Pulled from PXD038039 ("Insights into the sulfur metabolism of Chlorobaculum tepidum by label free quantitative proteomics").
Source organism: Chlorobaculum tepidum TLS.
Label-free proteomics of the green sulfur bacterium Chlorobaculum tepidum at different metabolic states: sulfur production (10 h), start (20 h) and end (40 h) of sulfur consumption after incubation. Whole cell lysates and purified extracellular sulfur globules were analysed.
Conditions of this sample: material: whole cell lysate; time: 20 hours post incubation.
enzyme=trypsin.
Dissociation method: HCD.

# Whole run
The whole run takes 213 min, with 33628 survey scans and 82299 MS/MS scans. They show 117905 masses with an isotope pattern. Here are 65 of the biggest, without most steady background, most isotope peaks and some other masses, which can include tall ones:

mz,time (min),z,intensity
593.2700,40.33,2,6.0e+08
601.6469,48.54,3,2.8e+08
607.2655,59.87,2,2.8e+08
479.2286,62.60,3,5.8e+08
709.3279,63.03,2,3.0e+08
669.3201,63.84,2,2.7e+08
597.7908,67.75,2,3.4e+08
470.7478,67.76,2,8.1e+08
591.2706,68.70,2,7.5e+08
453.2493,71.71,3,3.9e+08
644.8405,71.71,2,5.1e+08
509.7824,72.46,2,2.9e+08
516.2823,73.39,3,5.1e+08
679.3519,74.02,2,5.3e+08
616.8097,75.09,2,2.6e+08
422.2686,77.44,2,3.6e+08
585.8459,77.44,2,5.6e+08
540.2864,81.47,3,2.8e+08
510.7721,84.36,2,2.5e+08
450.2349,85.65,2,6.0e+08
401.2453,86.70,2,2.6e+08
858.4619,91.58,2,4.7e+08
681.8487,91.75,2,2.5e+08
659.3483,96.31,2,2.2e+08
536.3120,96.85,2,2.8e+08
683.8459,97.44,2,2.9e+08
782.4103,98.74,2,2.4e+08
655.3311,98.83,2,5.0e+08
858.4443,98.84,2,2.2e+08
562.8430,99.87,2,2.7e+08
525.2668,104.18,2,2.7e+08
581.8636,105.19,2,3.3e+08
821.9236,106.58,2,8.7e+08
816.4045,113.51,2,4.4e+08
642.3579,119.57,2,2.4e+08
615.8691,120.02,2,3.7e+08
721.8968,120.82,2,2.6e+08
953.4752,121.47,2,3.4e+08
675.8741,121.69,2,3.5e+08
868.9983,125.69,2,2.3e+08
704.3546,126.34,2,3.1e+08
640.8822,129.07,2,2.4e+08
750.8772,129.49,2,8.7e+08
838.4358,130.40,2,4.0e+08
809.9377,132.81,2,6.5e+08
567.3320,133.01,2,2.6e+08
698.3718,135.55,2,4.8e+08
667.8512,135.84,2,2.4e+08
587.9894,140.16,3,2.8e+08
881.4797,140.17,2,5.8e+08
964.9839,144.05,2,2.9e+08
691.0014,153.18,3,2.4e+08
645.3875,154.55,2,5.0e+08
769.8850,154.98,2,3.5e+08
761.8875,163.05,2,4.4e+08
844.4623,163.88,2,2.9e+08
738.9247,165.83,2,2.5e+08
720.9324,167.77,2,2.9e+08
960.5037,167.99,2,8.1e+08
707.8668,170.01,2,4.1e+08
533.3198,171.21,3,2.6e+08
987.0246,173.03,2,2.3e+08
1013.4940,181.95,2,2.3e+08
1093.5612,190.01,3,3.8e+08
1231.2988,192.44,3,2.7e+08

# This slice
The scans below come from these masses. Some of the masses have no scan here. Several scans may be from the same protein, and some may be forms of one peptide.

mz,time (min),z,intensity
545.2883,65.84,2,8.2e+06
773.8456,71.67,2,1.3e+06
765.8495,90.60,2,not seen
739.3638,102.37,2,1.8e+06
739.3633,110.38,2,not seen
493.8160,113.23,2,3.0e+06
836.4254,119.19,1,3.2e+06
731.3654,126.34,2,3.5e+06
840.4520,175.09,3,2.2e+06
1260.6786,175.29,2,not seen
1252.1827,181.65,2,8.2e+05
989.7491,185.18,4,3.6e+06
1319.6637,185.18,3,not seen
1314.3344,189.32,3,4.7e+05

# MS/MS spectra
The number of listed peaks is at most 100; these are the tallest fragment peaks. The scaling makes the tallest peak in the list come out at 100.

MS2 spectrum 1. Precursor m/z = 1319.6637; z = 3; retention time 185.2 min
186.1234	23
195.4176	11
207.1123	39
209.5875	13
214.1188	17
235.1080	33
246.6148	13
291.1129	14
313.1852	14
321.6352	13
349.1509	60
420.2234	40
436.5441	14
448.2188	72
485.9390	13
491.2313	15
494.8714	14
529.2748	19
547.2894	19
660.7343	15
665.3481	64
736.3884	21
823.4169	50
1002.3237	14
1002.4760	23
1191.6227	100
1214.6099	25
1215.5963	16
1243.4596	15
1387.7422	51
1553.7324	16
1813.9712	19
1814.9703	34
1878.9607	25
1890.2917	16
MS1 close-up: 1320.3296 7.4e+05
Peak assignments:
NV-CO internal	186.1234
a2	207.1123
NV internal	214.1188
b2	235.1080
NVV internal	313.1852
b3	349.1509
a4	420.2234
b4	448.2188
PFVM(ox) internal	491.2313
b5-H2O	529.2748
b5	547.2894
y5	665.3481
y6	736.3884
y7	823.4169
y11	1191.6227
y13	1387.7422
y17-CH4SO	1813.9712
y17-CH4SO M+1	1814.9703
Likeliest peptide: SFNVVIADGMVMAQSIASGAQPFVM(ox)PVPTAVSAPQQHR at M+2
Probability correct: 25%
Competing matches: SFNVVIADGMVM(ox)AQSIASGAQPFVMPVPTAVSAPQQHR at M+2 (confidence 20%); SFNVVIADGM(ox)VMAQSIASGAQPFVMPVPTAVSAPQQHR at M+2 (confidence 15%)
The doubt is over which residue is modified.
Source protein: Oxaloacetate decarboxylase, alpha subunit (oadA, Q8KE56), if the peptide is right

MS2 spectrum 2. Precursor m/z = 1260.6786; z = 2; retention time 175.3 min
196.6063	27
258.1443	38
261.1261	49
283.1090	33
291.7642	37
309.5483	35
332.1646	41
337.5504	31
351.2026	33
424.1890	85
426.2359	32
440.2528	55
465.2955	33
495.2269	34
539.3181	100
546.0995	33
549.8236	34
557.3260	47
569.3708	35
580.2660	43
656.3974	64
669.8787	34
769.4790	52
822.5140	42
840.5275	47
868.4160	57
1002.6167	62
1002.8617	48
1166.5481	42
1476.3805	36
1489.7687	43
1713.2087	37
Peak assignments:
b3	258.1443
ALM(ox) internal	332.1646
LM(ox)Y internal	424.1890
b5-H2O	440.2528
ALM(ox)Y internal	495.2269
b6-H2O	539.3181
b6	557.3260
b7	656.3974
b8	769.4790
b9-H2O	822.5140
Likeliest peptide: SGIVTVVLAKPGDAVSAAQALM(ox)YIE at M+1
Probability correct: 50%
Competing matches: SGIVTVVLAKP(ox)GDAVSAAQALMYIE at M+1 (confidence 10%)
The doubt is over which residue is modified.
Source protein: Oxaloacetate decarboxylase, alpha subunit (oadA, Q8KE56), if the peptide is right

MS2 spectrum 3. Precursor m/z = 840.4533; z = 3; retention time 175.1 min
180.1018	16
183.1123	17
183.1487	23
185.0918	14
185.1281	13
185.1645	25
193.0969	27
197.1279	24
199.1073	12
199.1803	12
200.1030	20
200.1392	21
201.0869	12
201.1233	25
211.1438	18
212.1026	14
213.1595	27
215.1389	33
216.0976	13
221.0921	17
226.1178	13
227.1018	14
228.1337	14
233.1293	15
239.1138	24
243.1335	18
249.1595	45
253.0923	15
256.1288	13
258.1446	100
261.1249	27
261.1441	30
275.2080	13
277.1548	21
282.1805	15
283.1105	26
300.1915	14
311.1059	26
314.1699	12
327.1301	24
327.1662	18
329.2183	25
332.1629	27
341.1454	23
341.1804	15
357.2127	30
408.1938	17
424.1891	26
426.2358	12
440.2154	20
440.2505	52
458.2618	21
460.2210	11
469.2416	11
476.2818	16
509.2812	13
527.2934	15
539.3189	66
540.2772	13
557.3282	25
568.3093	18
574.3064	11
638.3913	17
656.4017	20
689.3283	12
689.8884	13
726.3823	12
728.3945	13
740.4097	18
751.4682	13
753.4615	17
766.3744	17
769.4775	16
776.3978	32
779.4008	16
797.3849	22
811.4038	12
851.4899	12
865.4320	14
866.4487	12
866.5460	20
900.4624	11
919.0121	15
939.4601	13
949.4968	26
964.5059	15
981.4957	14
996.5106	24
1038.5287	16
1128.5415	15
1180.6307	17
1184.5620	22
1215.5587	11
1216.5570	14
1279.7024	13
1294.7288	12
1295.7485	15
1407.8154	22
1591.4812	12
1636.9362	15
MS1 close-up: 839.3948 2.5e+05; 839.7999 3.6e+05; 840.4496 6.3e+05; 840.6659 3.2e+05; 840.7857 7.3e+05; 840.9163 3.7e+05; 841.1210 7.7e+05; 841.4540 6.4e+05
Peak assignments:
y2-H2O	243.1335
b3	258.1446
y2	261.1441
VTV-H2O internal	282.1805
VTV internal	300.1915
a4	329.2183
ALM(ox) internal	332.1629
PGDA internal	341.1454
b4	357.2127
LM(ox)Y internal	424.1891
PGDAV internal	440.2154
b5-H2O	440.2505
b5	458.2618
QALM(ox) internal	460.2210
b6-H2O	539.3189
b6	557.3282
b7-H2O	638.3913
b7	656.4017
b8-H2O	751.4682
b8	769.4775
b15	1407.8154
b18	1636.9362
Likeliest peptide: SGIVTVVLAKPGDAVSAAQALM(ox)YIE
Probability correct: 90%
Source protein: Oxaloacetate decarboxylase, alpha subunit (oadA, Q8KE56)

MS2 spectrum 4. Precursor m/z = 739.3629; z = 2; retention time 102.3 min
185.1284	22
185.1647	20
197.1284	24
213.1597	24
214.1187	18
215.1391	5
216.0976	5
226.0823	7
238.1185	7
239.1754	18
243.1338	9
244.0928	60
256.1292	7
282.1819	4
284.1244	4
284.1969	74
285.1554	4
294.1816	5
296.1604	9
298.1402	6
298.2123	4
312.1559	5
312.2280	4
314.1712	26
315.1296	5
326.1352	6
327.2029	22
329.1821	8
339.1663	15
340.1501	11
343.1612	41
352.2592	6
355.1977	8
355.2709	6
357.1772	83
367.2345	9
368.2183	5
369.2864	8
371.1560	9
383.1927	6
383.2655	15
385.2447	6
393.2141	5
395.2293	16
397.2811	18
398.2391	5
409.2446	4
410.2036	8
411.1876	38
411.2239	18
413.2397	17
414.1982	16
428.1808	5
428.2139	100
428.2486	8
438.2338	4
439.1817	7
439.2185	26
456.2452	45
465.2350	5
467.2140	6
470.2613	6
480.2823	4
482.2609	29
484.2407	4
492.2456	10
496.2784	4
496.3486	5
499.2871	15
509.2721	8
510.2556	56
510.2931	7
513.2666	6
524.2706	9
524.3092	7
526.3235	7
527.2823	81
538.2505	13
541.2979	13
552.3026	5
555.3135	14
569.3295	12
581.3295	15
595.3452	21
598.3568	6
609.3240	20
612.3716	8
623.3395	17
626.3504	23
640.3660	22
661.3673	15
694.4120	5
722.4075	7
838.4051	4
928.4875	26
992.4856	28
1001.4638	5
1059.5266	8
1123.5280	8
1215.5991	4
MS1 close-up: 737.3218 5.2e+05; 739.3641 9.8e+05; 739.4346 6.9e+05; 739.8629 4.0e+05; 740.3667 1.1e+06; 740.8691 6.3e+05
Peak assignments:
b3-H2O	238.1185
b3	256.1292
y2	294.1816
a4	327.2029
b4	355.1977
y8-H2O++	439.2185
y6	661.3673
y9-CH4SO	928.4875
y9	992.4856
y10-CH4SO	1059.5266
y10	1123.5280
Likeliest peptide: GTPVMPSM(ox)PGNVFK
Probability correct: 90%
Source protein: Oxaloacetate decarboxylase, alpha subunit (oadA, Q8KE56)

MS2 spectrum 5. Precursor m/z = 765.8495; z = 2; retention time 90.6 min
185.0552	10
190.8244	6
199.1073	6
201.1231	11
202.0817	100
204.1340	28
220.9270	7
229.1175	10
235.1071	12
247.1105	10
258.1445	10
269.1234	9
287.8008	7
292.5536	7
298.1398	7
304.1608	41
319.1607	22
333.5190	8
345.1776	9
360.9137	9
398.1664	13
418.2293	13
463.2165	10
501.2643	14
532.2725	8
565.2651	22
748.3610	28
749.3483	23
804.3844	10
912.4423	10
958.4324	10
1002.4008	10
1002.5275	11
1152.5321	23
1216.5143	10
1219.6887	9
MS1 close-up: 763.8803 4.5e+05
Peak assignments:
b2-NH3	185.0552
b2	202.0817
y2	204.1340
LSG internal	258.1445
b3-NH3	298.1398
y3	319.1607
y4	418.2293
y5-CH4SO	501.2643
y5	565.2651
y8	958.4324
y11-CH4SO	1152.5321
Likeliest peptide: SNLSGNYMVM(ox)VDGK
Probability correct: 90%
Competing matches: SNLSGNYM(ox)VMVDGK (confidence 5%)
The doubt is over which residue is modified.
Source protein: Oxaloacetate decarboxylase, alpha subunit (oadA, Q8KE56)

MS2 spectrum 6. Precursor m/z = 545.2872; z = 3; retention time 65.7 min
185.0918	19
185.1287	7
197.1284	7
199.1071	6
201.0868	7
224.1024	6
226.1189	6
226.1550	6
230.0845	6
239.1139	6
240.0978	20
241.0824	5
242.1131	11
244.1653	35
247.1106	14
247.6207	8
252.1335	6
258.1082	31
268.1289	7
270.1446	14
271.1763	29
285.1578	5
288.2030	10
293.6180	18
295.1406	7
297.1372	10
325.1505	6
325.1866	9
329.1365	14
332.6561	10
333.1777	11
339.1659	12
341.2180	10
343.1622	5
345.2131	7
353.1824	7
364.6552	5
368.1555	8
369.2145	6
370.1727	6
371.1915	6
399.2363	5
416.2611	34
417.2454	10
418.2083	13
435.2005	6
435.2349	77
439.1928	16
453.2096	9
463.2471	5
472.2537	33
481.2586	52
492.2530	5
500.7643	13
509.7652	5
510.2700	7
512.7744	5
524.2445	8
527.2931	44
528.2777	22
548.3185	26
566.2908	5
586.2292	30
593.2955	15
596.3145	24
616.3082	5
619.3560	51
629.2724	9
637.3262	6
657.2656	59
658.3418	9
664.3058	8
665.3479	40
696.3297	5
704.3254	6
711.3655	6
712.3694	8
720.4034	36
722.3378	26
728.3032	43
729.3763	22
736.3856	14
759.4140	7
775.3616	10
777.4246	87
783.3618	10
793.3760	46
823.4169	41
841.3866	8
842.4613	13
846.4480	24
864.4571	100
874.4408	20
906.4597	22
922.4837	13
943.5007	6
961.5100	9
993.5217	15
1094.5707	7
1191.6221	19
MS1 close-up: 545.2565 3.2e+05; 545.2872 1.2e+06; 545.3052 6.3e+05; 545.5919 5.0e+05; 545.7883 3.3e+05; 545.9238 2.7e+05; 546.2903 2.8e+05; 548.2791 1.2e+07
Peak assignments:
b2	247.1106
y5++	333.1777
y11++	596.3145
y5	665.3479
b7	712.3694
y6	736.3856
y7	823.4169
y8	922.4837
y9	993.5217
y10	1094.5707
y11	1191.6221
Likeliest peptide: VM(ox)PVPTAVSAPQQHR
Probability correct: 90%
Source protein: Oxaloacetate decarboxylase, alpha subunit (oadA, Q8KE56)

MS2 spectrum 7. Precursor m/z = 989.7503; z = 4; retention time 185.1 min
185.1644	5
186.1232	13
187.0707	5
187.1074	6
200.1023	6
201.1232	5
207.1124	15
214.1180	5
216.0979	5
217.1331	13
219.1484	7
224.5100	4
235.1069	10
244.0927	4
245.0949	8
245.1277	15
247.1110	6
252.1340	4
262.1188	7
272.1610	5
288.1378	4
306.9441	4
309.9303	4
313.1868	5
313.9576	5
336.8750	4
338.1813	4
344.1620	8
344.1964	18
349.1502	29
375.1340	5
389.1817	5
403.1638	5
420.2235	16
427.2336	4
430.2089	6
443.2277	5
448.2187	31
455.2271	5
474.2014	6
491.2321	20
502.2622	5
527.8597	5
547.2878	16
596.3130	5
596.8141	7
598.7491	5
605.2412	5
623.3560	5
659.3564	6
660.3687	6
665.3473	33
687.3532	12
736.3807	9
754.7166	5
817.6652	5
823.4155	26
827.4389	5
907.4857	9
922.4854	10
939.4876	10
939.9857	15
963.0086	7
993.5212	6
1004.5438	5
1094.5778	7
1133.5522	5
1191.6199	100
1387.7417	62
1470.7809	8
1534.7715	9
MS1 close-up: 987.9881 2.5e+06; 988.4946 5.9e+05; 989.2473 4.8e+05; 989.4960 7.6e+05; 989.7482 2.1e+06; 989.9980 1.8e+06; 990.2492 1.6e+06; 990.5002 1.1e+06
Peak assignments:
NV-CO internal	186.1232
AD internal	187.0707
VS internal	187.1074
AQ internal	200.1023
SI internal	201.1232
a2	207.1124
NV internal	214.1180
QS internal	216.0979
PF-CO internal	217.1331
b2	235.1069
ADG internal	244.0927
M(ox)P internal	245.0949
PF internal	245.1277
VM(ox) internal	247.1110
FN internal	262.1188
SIA internal	272.1610
GMV internal	288.1378
NVV internal	313.1868
VM(ox)P internal	344.1620
PFV internal	344.1964
b3	349.1502
ADGM internal	375.1340
DGMV internal	403.1638
a4	420.2235
b4-H2O	430.2089
b4	448.2187
PFVM(ox) internal	491.2321
b5	547.2878
y11++	596.3130
y11++ M+1	596.8141
b6	660.3687
y5	665.3473
PFVM(ox)PV internal	687.3532
y6	736.3807
y7	823.4155
y17-CH4SO++	907.4857
y8	922.4854
y17++	939.4876
y17++ M+1	939.9857
y9	993.5212
y10	1094.5778
b11	1133.5522
y11	1191.6199
y13	1387.7417
y14-CH4SO	1470.7809
y14	1534.7715
Likeliest peptide: SFNVVIADGMVMAQSIASGAQPFVM(ox)PVPTAVSAPQQHR at M+1
Probability correct: 85%
Source protein: Oxaloacetate decarboxylase, alpha subunit (oadA, Q8KE56)

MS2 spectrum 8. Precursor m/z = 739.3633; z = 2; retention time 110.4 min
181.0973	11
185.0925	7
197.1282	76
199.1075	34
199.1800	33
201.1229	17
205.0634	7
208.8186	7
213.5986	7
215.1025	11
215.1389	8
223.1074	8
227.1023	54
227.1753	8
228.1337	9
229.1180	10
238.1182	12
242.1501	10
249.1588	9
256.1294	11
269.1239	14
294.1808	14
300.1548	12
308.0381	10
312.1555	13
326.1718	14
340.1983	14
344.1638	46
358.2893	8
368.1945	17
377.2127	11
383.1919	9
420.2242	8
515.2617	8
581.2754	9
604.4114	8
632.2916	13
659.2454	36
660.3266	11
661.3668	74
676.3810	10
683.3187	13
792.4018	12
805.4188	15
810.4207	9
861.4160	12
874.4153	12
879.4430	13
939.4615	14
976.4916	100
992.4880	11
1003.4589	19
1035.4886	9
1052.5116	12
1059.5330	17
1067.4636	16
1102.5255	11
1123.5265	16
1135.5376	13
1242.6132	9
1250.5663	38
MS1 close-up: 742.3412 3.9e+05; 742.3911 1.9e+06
The same precursor as scan 4, but 8 min later. A modification may sit on another residue here, which would move the fragments between the two sites. The peaks in common include scan 4's b3, y2, y6 and y10.
Peak assignments:
a3	228.1337
b3-H2O	238.1182
b3	256.1294
PGN internal	269.1239
y2	294.1808
PVM(ox) internal	344.1638
PGNV internal	368.1945
PGNVF internal	515.2617
b6-H2O	581.2754
y12++	660.3266
y6	661.3668
y7	792.4018
y8	879.4430
y9	976.4916
y10-CH4SO	1059.5330
b11-H2O	1067.4636
y10	1123.5265
Likeliest peptide: GTPVM(ox)PSMPGNVFK
Probability correct: 99%
Source protein: Oxaloacetate decarboxylase, alpha subunit (oadA, Q8KE56)

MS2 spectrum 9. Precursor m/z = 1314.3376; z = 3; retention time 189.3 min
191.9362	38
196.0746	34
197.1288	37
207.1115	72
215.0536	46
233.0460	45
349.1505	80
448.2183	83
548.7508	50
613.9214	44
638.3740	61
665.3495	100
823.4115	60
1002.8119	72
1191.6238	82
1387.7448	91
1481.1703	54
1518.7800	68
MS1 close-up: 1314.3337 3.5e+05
Peak assignments:
PV internal	197.1288
a2	207.1115
b3	349.1505
b4	448.2183
y5	665.3495
y7	823.4115
y11	1191.6238
y13	1387.7448
y14	1518.7800
Likeliest peptide: SFNVVIADGMVMAQSIASGAQPFVMPVPTAVSAPQQHR at M+2
Probability correct: 60%
Source protein: Oxaloacetate decarboxylase, alpha subunit (oadA, Q8KE56), if the peptide is right

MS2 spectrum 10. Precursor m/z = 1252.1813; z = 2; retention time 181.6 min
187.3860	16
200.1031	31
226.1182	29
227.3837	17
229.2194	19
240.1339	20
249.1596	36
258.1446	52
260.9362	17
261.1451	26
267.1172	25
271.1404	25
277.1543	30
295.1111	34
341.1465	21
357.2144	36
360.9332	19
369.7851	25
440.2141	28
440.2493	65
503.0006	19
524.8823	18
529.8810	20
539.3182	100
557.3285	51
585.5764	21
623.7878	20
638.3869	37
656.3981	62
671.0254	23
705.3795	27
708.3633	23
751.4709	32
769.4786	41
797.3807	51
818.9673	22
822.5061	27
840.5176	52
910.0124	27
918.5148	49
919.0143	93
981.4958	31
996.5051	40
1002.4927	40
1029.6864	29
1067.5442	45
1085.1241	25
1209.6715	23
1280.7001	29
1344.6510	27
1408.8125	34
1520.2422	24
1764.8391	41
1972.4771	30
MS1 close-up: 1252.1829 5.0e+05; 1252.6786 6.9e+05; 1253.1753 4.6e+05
Compared with scan 3, the neutral mass is about 15.99 Da lighter. The peaks in common include scan 3's b3, b4, b6, b7, b8 and y2.
Peak assignments:
b3-H2O	240.1339
b3	258.1446
y2	261.1451
AAQ internal	271.1404
PGDA internal	341.1465
b4	357.2144
PGDAV internal	440.2141
b5-H2O	440.2493
b6-H2O	539.3182
b6	557.3285
b7-H2O	638.3869
b7	656.3981
b8-H2O	751.4709
b8	769.4786
b18++	818.9673
b9-H2O	822.5061
b9	840.5176
b20++	918.5148
b20++ M+1	919.0143
Likeliest peptide: SGIVTVVLAKPGDAVSAAQALMYIE
Probability correct: 90%
Source protein: Oxaloacetate decarboxylase, alpha subunit (oadA, Q8KE56)

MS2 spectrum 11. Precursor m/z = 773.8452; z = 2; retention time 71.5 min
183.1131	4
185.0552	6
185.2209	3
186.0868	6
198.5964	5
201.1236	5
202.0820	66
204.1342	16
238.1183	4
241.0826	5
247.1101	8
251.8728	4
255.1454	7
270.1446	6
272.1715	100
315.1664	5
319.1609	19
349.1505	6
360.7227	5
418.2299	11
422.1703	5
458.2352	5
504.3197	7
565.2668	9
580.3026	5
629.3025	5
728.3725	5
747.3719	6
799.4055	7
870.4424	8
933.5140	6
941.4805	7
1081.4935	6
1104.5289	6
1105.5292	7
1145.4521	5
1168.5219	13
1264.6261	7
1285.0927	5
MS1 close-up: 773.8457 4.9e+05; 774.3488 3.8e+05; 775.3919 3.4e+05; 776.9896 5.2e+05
Against scan 5, the neutral mass is about 15.99 Da heavier. Shared peaks include that scan's b2, y2, y3, y4 and y5.
Peak assignments:
b2-NH3	185.0552
b2	202.0820
y2	204.1342
b3	315.1664
y3	319.1609
y4	418.2299
SGNY internal	422.1703
y5	565.2668
y7-CH4SO	747.3719
y10-CH4SO	1081.4935
Likeliest peptide: SNLSGNYM(ox)VM(ox)VDGK
Probability correct: 90%
Source protein: Oxaloacetate decarboxylase, alpha subunit (oadA, Q8KE56)

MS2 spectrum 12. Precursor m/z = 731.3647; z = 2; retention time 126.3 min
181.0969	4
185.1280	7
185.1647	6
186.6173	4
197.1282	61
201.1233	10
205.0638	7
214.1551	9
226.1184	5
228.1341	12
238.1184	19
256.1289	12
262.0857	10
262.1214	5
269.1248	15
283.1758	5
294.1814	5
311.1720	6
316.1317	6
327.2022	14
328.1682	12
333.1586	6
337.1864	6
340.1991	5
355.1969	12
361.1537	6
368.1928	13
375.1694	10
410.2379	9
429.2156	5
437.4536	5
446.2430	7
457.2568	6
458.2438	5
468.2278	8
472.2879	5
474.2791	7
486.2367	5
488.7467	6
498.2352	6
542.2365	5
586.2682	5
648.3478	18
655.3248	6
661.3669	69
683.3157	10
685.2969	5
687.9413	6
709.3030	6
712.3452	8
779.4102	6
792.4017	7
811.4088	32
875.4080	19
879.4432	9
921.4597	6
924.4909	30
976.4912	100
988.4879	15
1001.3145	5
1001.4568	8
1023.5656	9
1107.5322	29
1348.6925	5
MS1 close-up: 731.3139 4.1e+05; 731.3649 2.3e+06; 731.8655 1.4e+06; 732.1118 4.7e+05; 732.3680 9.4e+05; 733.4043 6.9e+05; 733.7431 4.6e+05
Compared with scan 4, this peptide measures about 16.00 Da lighter. Shared peaks include that scan's b3, b4, y2 and y6. Shifted by that mass: scan 4's y9 to 976.4912, y10 to 1107.5322.
Peak assignments:
a3	228.1341
b3-H2O	238.1184
b3	256.1289
PGN internal	269.1248
y2	294.1814
MPS internal	316.1317
a4	327.2022
PVM internal	328.1682
b4-H2O	337.1864
b4	355.1969
PGNV internal	368.1928
TPVM internal	429.2156
a5	458.2438
b5-H2O	468.2278
b5	486.2367
y9++	488.7467
y6	661.3669
y7	792.4017
y8	879.4432
y9	976.4912
y10	1107.5322
Likeliest peptide: GTPVMPSMPGNVFK
Probability correct: 99%
Source protein: Oxaloacetate decarboxylase, alpha subunit (oadA, Q8KE56)
Probable co-eluting peptide: LGGM(ox)VLYGIM(ox)GYR (2+), giving b4 375.1694, y4 542.2365, y5 655.3248, y6 712.3452, y7 875.4080, y8 988.4879

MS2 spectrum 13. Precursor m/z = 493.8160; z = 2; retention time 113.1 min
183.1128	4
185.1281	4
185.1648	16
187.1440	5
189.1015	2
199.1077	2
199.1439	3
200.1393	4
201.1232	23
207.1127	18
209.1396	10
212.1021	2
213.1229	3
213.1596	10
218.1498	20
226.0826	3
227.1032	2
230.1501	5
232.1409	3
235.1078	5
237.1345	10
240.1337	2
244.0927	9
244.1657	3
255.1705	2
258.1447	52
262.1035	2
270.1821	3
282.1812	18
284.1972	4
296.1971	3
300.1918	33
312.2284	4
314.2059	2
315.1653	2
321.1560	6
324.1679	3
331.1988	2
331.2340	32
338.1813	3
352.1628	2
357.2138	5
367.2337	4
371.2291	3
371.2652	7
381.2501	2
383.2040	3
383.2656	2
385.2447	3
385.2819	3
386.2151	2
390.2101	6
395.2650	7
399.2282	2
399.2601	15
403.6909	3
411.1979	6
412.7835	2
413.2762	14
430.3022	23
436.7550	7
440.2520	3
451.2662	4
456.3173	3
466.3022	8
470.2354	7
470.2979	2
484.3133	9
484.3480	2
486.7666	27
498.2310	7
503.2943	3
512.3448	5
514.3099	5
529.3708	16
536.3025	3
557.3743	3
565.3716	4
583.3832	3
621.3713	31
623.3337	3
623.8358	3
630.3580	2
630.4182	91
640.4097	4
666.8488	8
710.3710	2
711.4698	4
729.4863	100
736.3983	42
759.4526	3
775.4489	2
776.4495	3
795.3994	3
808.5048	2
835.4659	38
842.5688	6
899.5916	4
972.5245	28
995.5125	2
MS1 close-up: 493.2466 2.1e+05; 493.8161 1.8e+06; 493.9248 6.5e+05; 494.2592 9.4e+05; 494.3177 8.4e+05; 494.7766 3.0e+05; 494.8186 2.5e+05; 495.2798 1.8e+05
Peak assignments:
LA internal	185.1281
IV-CO internal	185.1648
VV internal	199.1439
y2-H2O	200.1393
y2-NH3	201.1232
IV internal	213.1596
y2	218.1498
a3	230.1501
b3-H2O	240.1337
b3	258.1447
GIV internal	270.1821
VTV-H2O internal	282.1812
VLA internal	284.1972
VTV internal	300.1918
VVL internal	312.2284
y3-NH3	314.2059
y3	331.2340
b4	357.2138
GIVT internal	371.2291
VVLA internal	383.2656
VTVV internal	399.2601
y8-H2O++	412.7835
y4-NH3	413.2762
y4	430.3022
b5-H2O	440.2520
y5-NH3	512.3448
y5	529.3708
y6	630.4182
y7-H2O	711.4698
y7	729.4863
y8	842.5688
y9	899.5916
Likeliest peptide: SGIVTVVLAK
Probability correct: 99%
Source protein: Oxaloacetate decarboxylase, alpha subunit (oadA, Q8KE56)

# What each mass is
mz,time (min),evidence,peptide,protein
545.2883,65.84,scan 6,VM(ox)PVPTAVSAPQQHR,oadA
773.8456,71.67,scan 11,SNLSGNYM(ox)VM(ox)VDGK,oadA
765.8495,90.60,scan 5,SNLSGNYMVM(ox)VDGK (site uncertain),oadA
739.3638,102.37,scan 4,GTPVMPSM(ox)PGNVFK,oadA
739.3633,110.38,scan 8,GTPVM(ox)PSMPGNVFK,oadA
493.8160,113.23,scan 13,SGIVTVVLAK,oadA
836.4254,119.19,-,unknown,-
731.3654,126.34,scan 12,GTPVMPSMPGNVFK,oadA
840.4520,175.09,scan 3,SGIVTVVLAKPGDAVSAAQALM(ox)YIE,oadA
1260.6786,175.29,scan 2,SGIVTVVLAKPGDAVSAAQALM(ox)YIE at M+1 (only a guess),"oadA, if the peptide is right"
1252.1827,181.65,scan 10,SGIVTVVLAKPGDAVSAAQALMYIE,oadA
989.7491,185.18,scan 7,SFNVVIADGMVMAQSIASGAQPFVM(ox)PVPTAVSAPQQHR at M+1,oadA
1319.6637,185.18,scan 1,SFNVVIADGMVMAQSIASGAQPFVM(ox)PVPTAVSAPQQHR at M+2 (only a guess),"oadA, if the peptide is right"
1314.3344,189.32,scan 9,SFNVVIADGMVMAQSIASGAQPFVMPVPTAVSAPQQHR at M+2 (uncertain),"oadA, if the peptide is right"

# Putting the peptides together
- Scans 3, 4, 5, 6, 7, 8, 10, 11, 12 and 13: 6 peptides of Oxaloacetate decarboxylase, alpha subunit (oadA, Q8KE56). These scans cover residues 506-571 and 603-627 of its 627 residues. Scans 1, 2 and 9 may belong here too.